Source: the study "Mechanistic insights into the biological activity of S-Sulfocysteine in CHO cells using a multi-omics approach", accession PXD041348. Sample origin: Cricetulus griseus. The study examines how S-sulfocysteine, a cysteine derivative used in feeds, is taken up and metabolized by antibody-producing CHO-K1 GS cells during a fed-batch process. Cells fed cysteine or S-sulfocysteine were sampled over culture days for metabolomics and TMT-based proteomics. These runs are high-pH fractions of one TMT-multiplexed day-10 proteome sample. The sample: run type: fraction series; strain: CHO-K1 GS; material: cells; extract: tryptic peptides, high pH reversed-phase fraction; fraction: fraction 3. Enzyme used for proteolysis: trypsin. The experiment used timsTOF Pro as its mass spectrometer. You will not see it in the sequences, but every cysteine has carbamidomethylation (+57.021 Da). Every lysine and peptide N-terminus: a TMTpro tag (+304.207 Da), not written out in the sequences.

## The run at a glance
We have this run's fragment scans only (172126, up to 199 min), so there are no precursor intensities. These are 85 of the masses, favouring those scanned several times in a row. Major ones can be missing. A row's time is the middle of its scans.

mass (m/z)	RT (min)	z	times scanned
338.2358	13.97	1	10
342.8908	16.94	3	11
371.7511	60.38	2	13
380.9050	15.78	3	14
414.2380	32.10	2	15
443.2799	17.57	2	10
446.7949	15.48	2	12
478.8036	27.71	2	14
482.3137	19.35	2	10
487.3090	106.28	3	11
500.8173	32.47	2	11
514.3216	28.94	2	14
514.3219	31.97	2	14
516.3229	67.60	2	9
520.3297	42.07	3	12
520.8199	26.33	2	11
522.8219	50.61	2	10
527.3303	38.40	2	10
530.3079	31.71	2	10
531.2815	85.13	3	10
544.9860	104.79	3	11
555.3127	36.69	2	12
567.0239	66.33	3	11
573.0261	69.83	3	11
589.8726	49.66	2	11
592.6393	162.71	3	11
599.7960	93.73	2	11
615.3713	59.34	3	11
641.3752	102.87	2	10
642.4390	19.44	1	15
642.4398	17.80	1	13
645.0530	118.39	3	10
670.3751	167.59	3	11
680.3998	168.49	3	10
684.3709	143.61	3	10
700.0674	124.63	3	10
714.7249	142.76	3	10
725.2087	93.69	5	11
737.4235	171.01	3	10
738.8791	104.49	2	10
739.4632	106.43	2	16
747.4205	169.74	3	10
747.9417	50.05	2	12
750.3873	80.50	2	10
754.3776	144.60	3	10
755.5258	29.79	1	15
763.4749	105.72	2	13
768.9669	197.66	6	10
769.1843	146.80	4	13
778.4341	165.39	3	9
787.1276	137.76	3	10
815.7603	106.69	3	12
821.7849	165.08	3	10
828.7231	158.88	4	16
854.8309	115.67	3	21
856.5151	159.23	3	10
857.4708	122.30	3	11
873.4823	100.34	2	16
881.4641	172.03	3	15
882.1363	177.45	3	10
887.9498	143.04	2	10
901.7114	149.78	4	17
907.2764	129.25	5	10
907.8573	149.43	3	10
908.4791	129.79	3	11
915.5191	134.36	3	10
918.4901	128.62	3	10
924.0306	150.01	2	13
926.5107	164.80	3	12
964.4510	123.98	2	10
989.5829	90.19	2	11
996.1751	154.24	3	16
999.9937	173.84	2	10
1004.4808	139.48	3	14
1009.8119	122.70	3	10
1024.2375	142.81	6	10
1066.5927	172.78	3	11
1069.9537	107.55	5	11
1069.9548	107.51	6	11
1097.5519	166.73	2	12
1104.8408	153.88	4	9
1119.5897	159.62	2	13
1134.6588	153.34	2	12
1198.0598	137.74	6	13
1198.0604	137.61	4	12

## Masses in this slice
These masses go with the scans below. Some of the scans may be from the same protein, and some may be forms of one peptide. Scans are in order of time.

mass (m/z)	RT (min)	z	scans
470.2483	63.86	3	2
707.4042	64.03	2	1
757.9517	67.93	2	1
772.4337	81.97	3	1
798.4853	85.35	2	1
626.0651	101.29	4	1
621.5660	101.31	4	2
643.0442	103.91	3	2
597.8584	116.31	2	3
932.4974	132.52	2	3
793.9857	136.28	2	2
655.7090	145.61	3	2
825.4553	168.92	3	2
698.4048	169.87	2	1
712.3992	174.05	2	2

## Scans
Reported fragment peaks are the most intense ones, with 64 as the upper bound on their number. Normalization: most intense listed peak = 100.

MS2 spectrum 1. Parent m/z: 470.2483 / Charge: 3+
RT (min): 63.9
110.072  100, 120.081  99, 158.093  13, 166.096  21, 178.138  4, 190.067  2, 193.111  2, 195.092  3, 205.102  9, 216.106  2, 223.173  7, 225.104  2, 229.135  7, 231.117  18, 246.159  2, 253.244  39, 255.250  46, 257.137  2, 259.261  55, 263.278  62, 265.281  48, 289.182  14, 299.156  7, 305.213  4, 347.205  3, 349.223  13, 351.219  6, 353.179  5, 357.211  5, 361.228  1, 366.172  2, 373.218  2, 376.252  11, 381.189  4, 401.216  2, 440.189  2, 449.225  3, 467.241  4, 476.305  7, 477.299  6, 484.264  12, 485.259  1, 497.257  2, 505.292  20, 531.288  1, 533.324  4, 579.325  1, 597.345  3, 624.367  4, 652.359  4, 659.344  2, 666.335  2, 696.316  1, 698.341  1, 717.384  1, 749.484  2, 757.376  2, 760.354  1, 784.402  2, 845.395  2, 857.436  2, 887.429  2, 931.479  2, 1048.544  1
Candidate: AEFCLHTAR (prob. 90%)
Protein: Glutaryl-CoA dehydrogenase, mitochondrial (A0A8C2M4Z8)
Assigned peaks: 246.159: y2, 347.205: y3, 484.264: y4, 597.345: y5, 757.376: y6, 376.252: b1, 505.292: b2, 652.359: b3, 158.093: y1-NH3, 467.241: y4-NH3, 579.325: y5-H2O, 887.429: y7-NH3, 477.299: a2, 624.367: a3, 110.072: immonium H, 120.081: immonium F, 305.213: tag ion

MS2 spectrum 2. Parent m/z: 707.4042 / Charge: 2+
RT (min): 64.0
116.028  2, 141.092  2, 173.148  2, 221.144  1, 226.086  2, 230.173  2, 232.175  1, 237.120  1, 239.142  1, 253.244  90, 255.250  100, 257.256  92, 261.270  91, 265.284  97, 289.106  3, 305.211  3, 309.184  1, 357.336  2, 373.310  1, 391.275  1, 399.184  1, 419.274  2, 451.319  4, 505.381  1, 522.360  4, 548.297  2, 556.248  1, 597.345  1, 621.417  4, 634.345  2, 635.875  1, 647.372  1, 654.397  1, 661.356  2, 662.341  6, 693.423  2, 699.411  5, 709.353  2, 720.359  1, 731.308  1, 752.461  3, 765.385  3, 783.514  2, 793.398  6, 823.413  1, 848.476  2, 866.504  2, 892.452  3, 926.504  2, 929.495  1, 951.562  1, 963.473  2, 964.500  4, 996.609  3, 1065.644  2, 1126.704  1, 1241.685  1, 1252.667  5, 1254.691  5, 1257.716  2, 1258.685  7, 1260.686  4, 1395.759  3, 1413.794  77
Candidate: NENMVAK (prob. 60%)
Protein: Ribosomal protein (Rpl10a, A0A8C2MZX3), if the peptide is right
Assigned peaks: 451.319: y1, 522.360: y2, 621.417: y3, 752.461: y4, 866.504: y5, 548.297: b2, 662.341: b3, 892.452: b5, 963.473: b6, 634.345: a3, 1413.794: prec, 305.211: tag ion

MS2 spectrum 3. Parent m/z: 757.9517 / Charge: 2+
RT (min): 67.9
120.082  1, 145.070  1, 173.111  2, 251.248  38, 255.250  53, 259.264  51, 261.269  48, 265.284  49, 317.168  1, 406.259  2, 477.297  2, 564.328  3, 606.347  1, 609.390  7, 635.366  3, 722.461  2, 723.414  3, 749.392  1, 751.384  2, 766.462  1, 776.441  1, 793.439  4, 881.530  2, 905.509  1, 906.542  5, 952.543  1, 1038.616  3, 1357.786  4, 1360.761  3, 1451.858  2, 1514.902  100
Candidate: TASASAISAK (prob. 90%)
Protein: Nucleolar MIF4G domain-containing protein 1 (A0A8C2MMT3)
Assigned peaks: 609.390: y3, 722.461: y4, 1038.616: y8, 406.259: b1, 477.297: b2, 564.328: b3, 635.366: b4, 793.439: b6, 1514.902: prec

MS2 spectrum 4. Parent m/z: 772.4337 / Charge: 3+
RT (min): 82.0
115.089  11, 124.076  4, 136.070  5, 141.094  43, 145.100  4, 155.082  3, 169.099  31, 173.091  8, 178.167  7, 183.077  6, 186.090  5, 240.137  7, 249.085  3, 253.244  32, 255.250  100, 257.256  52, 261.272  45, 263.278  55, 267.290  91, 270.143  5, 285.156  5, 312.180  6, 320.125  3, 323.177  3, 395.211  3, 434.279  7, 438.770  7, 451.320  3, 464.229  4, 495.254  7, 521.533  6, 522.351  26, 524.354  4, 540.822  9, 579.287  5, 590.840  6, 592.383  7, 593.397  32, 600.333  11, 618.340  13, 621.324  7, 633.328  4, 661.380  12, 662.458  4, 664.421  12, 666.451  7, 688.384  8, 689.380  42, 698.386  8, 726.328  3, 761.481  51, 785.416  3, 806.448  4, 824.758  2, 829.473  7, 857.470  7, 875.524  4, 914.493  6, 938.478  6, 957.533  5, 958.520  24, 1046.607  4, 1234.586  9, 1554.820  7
Candidate: PSEAPATPAAATANPAAAK (prob. 99%)
Protein: Nucleolar MIF4G domain-containing protein 1 (A0A8C2MMT3)
Assigned peaks: 451.320: y1, 522.351: y2, 593.397: y3, 664.421: y4, 761.481: y5, 875.524: y6, 957.533: y18 2+, 618.340: b3, 689.380: b4, 857.470: b6, 958.520: b7, 1554.820: b14, 600.333: b3-H2O, 661.380: a4, 829.473: a6, 270.143: internal PAT

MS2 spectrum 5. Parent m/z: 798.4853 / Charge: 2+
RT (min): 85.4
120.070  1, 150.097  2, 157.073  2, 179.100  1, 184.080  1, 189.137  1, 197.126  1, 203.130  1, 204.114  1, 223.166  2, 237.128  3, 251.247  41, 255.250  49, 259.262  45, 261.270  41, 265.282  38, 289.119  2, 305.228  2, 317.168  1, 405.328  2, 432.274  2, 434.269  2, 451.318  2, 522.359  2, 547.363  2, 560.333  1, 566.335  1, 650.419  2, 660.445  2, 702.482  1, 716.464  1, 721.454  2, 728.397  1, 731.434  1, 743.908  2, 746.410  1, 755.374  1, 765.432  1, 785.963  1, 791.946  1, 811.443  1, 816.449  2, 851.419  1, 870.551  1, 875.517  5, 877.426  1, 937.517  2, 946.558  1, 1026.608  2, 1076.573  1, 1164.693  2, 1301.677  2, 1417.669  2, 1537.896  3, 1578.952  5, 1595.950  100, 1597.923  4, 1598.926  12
Candidate: QLITDAQAK (prob. 90%)
Protein: Nucleolar MIF4G domain-containing protein 1 (A0A8C2MMT3)
Assigned peaks: 451.318: y1, 522.359: y2, 650.419: y3, 721.454: y4, 937.517: y6, 875.517: b5, 946.558: b6

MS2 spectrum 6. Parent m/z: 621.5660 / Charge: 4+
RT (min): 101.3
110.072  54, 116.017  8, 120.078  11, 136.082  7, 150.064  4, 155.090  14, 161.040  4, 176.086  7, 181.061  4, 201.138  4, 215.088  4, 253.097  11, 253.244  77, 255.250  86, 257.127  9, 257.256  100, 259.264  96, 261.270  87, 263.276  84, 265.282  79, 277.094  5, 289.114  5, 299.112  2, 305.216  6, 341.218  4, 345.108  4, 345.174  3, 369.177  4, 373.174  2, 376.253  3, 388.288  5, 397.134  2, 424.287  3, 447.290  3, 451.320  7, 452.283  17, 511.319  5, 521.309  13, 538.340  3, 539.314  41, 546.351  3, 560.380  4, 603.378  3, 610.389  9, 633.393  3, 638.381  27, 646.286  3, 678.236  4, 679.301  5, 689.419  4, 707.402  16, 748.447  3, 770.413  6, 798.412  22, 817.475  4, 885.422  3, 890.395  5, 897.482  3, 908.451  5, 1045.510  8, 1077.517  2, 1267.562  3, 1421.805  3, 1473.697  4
Candidate: FSVCVLGDQQHCDE(-18.01)AK (prob. 45%); alternatively FSVCVLGDQQHCD(-18.01)EAK (prob. 45%)
Too few site-determining ions to place the modification firmly.
Protein: Ribosomal protein (Rpl10a, A0A8C2MZX3)
Assigned peaks, assuming the first: 451.320: y1, 633.393: y3, 908.451: y5, 1045.510: y6, 1473.697: y10, 452.283: b1, 539.314: b2, 638.381: b3, 798.412: b4, 897.482: b5, 521.309: b2-H2O, 424.287: a1, 511.319: a2, 610.389: a3, 110.072: immonium H, 120.078: immonium F, 305.216: tag ion

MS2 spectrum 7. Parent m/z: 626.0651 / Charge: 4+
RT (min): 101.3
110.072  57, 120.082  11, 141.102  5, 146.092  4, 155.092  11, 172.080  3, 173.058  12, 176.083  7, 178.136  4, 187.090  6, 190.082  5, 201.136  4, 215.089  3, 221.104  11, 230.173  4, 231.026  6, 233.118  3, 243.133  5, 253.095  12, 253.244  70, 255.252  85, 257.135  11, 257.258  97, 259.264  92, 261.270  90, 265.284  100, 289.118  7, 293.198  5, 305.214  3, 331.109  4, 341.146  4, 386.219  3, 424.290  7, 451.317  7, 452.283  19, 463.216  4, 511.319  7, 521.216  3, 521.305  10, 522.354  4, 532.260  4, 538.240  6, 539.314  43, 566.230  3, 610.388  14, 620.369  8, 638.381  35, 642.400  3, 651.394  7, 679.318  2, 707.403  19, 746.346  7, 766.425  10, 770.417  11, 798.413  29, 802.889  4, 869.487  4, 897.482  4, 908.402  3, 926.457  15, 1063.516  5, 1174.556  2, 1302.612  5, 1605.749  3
Candidate: FSVCVLGDQQHCDEAK (prob. 99%)
Protein: Ribosomal protein (Rpl10a, A0A8C2MZX3)
Assigned peaks: 451.317: y1, 522.354: y2, 651.394: y3, 766.425: y4, 926.457: y5, 1063.516: y6, 532.260: y6 2+, 746.346: y10 2+, 802.889: y11 2+, 452.283: b1, 539.314: b2, 638.381: b3, 798.413: b4, 897.482: b5, 1174.556: y7-NH3, 1302.612: y8-NH3, 521.305: b2-H2O, 620.369: b3-H2O, 424.290: a1, 511.319: a2, 610.388: a3, 770.417: a4, 869.487: a5, 110.072: immonium H, 120.082: immonium F, 305.214: tag ion

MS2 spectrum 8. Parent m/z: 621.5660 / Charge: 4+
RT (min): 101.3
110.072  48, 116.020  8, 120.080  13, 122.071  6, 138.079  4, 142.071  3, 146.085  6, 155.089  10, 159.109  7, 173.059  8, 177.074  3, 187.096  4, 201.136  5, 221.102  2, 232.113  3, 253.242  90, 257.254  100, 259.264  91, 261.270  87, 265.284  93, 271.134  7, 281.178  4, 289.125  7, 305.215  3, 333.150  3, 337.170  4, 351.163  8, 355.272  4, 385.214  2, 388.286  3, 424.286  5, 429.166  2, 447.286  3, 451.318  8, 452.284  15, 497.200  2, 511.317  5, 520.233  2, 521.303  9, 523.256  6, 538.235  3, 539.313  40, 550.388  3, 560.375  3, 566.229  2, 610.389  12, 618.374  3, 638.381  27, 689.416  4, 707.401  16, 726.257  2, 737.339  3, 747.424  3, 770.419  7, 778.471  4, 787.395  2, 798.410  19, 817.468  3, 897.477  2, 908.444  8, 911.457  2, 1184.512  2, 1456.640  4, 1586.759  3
Compared with scan 7, this peptide measures about 18.00 Da lighter. The peaks in common include scan 7's b1, b2, b3, b4, b5 and y1. Shifted by that mass, divided by the ion's charge: that scan's y5 to 908.444, y6 2+ to 523.256, y10 2+ to 737.339.
Candidate: FSVCVLGDQQHCD(-18.01)EAK (prob. 50%); alternatively FSVCVLGDQQHCDE(-18.01)AK (prob. 35%)
Too few site-determining ions to place the modification firmly.
Protein: Ribosomal protein (Rpl10a, A0A8C2MZX3)
Assigned peaks, assuming the first: 451.318: y1, 908.444: y5, 523.256: y6 2+, 737.339: y10 2+, 1586.759: y11, 452.284: b1, 539.313: b2, 638.381: b3, 798.410: b4, 897.477: b5, 1456.640: y10-NH3, 521.303: b2-H2O, 424.286: a1, 511.317: a2, 610.389: a3, 770.419: a4, 110.072: immonium H, 120.080: immonium F, 305.215: tag ion

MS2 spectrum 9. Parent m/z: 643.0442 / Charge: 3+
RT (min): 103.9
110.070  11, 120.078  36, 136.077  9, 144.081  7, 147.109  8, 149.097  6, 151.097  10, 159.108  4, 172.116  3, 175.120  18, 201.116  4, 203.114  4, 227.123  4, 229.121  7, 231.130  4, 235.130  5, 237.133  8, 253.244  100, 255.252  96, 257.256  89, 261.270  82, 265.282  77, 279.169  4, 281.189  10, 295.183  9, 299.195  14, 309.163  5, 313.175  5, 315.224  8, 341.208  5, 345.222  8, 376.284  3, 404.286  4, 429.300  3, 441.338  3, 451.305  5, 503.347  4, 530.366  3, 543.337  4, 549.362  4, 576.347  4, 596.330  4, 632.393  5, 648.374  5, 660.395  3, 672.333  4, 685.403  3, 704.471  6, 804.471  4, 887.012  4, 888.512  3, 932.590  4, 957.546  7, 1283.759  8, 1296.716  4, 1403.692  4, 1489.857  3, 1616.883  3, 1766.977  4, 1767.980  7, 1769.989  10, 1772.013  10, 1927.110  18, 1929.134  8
Candidate: VVEFSELDKPR (prob. 90%)
Protein: Nucleolar MIF4G domain-containing protein 1 (A0A8C2MMT3)
Assigned peaks: 175.120: y1, 704.471: y3, 932.590: y5, 648.374: y8 2+, 404.286: b1, 503.347: b2, 632.393: b3, 376.284: a1, 120.078: immonium F

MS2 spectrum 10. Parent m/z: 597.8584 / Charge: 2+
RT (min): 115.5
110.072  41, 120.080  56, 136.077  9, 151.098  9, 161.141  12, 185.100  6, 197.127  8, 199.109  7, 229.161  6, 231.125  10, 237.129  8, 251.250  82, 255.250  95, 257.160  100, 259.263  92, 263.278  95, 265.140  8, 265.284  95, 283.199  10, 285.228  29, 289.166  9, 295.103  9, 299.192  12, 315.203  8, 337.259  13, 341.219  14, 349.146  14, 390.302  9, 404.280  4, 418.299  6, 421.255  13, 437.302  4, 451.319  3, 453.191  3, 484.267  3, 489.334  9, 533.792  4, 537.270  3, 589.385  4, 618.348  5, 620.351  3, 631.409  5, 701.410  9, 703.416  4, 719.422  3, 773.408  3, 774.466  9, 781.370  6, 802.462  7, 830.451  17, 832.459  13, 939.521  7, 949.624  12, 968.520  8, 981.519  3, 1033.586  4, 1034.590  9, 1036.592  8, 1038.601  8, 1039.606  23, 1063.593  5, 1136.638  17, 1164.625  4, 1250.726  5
Candidate: LAVADFVR (prob. 85%)
Protein: Nucleolar MIF4G domain-containing protein 1 (A0A8C2MMT3)
Assigned peaks: 421.255: y3, 418.299: b1, 489.334: b2, 774.466: b5, 257.160: y2-NH3, 390.302: a1, 120.080: immonium F

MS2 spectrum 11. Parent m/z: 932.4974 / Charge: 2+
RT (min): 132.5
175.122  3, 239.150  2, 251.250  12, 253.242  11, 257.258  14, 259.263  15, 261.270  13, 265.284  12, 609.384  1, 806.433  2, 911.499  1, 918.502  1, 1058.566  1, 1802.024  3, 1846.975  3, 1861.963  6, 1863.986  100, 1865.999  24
Candidate: ISWDGILNAEQTGR (prob. 60%)
Protein: Nucleolar MIF4G domain-containing protein 1 (A0A8C2MMT3), if the peptide is right
Assigned peaks: 175.122: y1, 1058.566: y10, 806.433: b4, 1863.986: prec

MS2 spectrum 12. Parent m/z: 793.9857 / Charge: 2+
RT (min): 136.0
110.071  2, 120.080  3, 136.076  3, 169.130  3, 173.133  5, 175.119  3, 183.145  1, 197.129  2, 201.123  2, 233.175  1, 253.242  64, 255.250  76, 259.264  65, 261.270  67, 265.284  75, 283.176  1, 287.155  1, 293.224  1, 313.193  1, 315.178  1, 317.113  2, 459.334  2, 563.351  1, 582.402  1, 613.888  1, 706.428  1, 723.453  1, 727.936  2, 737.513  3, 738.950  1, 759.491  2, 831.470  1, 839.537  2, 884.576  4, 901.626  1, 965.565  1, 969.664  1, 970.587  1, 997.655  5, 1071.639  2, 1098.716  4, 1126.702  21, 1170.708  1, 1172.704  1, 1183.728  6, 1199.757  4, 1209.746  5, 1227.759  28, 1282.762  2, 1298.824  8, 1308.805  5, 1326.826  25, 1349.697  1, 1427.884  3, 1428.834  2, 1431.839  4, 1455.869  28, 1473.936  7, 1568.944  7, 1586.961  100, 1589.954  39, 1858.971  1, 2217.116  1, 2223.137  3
Candidate: KFLETVEL (prob. 98%)
Protein: Ribosomal protein (Rpl10a, A0A8C2MZX3)
Assigned peaks: 737.513: b1, 884.576: b2, 997.655: b3, 1126.702: b4, 1227.759: b5, 1326.826: b6, 1455.869: b7, 1209.746: b5-H2O, 1308.805: b6-H2O, 969.664: a3, 1098.716: a4, 1199.757: a5, 1298.824: a6, 1586.961: prec, 120.080: immonium F

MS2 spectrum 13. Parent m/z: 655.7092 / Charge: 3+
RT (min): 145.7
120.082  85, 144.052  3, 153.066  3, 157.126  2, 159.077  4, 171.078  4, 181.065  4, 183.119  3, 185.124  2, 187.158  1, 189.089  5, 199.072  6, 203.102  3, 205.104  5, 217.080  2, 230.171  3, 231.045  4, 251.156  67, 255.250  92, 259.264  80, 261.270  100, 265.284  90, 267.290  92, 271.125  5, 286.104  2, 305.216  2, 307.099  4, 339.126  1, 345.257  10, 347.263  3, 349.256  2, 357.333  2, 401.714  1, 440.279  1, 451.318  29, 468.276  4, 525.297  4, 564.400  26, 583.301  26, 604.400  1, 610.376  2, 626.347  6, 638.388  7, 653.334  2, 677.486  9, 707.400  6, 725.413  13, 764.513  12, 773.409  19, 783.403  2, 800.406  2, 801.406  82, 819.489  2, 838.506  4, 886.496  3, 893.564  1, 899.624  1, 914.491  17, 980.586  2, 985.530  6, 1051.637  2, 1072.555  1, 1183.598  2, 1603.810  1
Candidate: YDAFLASESLIK (prob. 99%)
Protein: Ribosomal protein (Rpl10a, A0A8C2MZX3)
Assigned peaks: 451.318: y1, 564.400: y2, 677.486: y3, 764.513: y4, 893.564: y5, 980.586: y6, 1051.637: y7, 468.276: b1, 583.301: b2, 801.406: b4, 914.491: b5, 985.530: b6, 1072.555: b7, 783.403: b4-H2O, 1183.598: b8-H2O, 440.279: a1, 626.347: a3, 773.409: a4, 886.496: a5, 120.082: immonium F

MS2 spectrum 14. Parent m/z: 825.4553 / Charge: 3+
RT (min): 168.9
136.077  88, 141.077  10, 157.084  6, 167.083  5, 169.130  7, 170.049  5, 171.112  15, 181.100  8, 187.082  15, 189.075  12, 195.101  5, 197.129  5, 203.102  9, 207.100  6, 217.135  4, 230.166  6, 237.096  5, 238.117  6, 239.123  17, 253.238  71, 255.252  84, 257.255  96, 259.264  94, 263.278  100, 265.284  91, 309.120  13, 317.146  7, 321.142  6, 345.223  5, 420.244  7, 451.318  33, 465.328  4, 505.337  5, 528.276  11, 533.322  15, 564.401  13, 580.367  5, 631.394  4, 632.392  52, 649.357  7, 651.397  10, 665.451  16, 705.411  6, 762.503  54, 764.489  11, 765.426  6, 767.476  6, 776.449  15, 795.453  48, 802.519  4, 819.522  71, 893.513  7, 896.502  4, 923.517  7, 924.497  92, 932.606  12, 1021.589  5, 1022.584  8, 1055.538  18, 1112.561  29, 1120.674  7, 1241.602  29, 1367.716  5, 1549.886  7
Candidate: DIVYEMGELGMLGPTIK (prob. 99%)
Protein: Glutaryl-CoA dehydrogenase, mitochondrial (A0A8C2M4Z8)
Assigned peaks: 451.318: y1, 564.401: y2, 665.451: y3, 762.503: y4, 819.522: y5, 932.606: y6, 1120.674: y8, 420.244: b1, 533.322: b2, 632.392: b3, 795.453: b4, 924.497: b5, 1055.538: b6, 1112.561: b7, 1241.602: b8, 896.502: a5, 171.112: internal LG, 136.077: immonium Y
Another precursor seems to contribute: ITGEAFVQFASQELAEK (3+, m/z 826.12): 651.397: y3, 705.411: b4, 776.449: b5, 923.517: b6, 1021.589: y6, 1022.584: b7

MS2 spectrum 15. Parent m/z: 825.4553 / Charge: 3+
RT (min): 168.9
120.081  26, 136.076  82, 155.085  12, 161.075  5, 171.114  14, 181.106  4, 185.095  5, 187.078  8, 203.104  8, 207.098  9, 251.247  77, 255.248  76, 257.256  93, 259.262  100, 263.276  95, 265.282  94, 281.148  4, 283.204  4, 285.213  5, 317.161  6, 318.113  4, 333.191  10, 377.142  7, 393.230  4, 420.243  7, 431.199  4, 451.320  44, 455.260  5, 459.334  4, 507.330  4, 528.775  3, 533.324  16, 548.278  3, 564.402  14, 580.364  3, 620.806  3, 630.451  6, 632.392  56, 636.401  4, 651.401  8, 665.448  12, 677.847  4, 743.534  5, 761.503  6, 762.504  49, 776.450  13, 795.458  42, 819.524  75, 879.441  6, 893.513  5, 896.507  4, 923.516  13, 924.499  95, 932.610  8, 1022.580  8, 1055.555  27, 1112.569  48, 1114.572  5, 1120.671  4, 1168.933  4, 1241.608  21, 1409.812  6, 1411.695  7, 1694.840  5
The same precursor as scan 14 and at about the same time. Recurring here: that scan's b8, y1, y2, y3, y4, y5, y6 and y8.
Candidate: DIVYEMGELGMLGPTIK (prob. 99%)
Protein: Glutaryl-CoA dehydrogenase, mitochondrial (A0A8C2M4Z8)
Assigned peaks: 451.320: y1, 564.402: y2, 665.448: y3, 762.504: y4, 819.524: y5, 932.610: y6, 1120.671: y8, 420.243: b1, 533.324: b2, 632.392: b3, 795.458: b4, 924.499: b5, 1112.569: b7, 1241.608: b8, 1411.695: b10, 1694.840: b13-H2O, 896.507: a5, 171.114: internal LG, 318.113: internal EMG, 431.199: internal MGEL, 136.076: immonium Y
Another precursor seems to contribute: ITGEAFVQFASQELAEK (3+, m/z 826.12): 580.364: y2, 651.401: y3, 776.450: b5, 923.516: b6, 1022.580: b7

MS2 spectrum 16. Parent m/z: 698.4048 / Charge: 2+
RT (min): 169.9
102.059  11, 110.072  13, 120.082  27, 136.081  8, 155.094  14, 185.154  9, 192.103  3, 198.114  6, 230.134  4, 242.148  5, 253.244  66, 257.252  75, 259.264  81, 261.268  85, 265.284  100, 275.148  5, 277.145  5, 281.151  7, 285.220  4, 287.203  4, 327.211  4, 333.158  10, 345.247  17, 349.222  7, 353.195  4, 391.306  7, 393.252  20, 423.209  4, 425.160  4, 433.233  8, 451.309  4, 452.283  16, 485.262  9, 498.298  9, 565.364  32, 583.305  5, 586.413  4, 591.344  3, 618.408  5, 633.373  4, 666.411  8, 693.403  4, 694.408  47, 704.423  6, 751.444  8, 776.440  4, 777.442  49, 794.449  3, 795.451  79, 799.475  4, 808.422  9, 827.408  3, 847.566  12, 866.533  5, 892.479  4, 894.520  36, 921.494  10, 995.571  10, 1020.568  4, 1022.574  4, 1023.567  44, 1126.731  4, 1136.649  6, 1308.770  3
Candidate: FLETVELQI (prob. 99%)
Protein: Ribosomal protein (Rpl10a, A0A8C2MZX3)
Assigned peaks: 452.283: b1, 565.364: b2, 694.408: b3, 795.451: b4, 894.520: b5, 1023.567: b6, 1136.649: b7, 242.148: y2-H2O, 485.262: y4-NH3, 777.442: b4-H2O, 666.411: a3, 866.533: a5, 995.571: a6, 120.082: immonium F

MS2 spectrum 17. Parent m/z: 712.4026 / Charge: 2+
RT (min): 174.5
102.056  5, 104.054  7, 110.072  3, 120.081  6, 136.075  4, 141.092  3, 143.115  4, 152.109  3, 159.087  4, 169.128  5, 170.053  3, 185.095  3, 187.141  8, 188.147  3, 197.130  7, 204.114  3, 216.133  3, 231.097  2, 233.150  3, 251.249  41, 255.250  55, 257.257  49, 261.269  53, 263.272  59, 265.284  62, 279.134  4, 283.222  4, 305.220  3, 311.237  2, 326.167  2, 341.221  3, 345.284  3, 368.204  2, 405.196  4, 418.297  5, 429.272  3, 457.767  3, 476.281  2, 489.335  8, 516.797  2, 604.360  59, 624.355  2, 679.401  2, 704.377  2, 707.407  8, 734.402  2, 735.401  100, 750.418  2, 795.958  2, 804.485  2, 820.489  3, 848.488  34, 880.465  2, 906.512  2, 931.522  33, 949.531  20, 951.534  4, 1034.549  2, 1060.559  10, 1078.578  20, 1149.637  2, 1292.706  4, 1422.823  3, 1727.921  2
Candidate: LADMLTEITL (prob. 99%)
Protein: Glutaryl-CoA dehydrogenase, mitochondrial (A0A8C2M4Z8)
Assigned peaks: 233.150: y2, 418.297: b1, 489.335: b2, 604.360: b3, 735.401: b4, 848.488: b5, 949.531: b6, 1078.578: b7, 1292.706: b9, 931.522: b6-H2O, 1060.559: b7-H2O, 707.407: a4, 820.489: a5, 102.056: immonium E, 104.054: immonium M

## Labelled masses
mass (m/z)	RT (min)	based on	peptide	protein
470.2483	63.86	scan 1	AEFCLHTAR	Glutaryl-CoA dehydrogenase, mitochondrial (A0A8C2M4Z8)
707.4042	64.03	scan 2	NENMVAK (uncertain)	Rpl10a, if the peptide is right
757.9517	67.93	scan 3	TASASAISAK	Nucleolar MIF4G domain-containing protein 1 (A0A8C2MMT3)
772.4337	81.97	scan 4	PSEAPATPAAATANPAAAK	Nucleolar MIF4G domain-containing protein 1 (A0A8C2MMT3)
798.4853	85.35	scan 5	QLITDAQAK	Nucleolar MIF4G domain-containing protein 1 (A0A8C2MMT3)
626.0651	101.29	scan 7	FSVCVLGDQQHCDEAK	Rpl10a
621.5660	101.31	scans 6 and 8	FSVCVLGDQQHCD(-18.01)EAK (site uncertain)	Rpl10a
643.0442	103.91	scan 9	VVEFSELDKPR	Nucleolar MIF4G domain-containing protein 1 (A0A8C2MMT3)
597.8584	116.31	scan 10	LAVADFVR	Nucleolar MIF4G domain-containing protein 1 (A0A8C2MMT3)
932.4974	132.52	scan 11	ISWDGILNAEQTGR (uncertain)	Nucleolar MIF4G domain-containing protein 1 (A0A8C2MMT3), if the peptide is right
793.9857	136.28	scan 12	KFLETVEL	Rpl10a
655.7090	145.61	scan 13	YDAFLASESLIK	Rpl10a
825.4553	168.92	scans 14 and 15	DIVYEMGELGMLGPTIK	Glutaryl-CoA dehydrogenase, mitochondrial (A0A8C2M4Z8)
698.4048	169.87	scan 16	FLETVELQI	Rpl10a
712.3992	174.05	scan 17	LADMLTEITL	Glutaryl-CoA dehydrogenase, mitochondrial (A0A8C2M4Z8)

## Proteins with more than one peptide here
- Scans 1, 14, 15 and 17: 3 peptides of Glutaryl-CoA dehydrogenase, mitochondrial (A0A8C2M4Z8). These scans cover residues 92-108, 302-310 and 333-342 of its 435 residues.
- Scans 3, 4, 5, 9 and 10: 5 peptides of Nucleolar MIF4G domain-containing protein 1 (A0A8C2MMT3). These scans cover residues 38-45, 109-127, 138-147, 518-526 and 762-772 of its 855 residues. Scan 11 may belong here too.
- Scans 6, 7, 8, 12, 13 and 16: 4 peptides of Ribosomal protein (Rpl10a, A0A8C2MZX3). These scans cover residues 28-37, 64-79 and 108-119 of its 218 residues. Scan 2 may belong here too.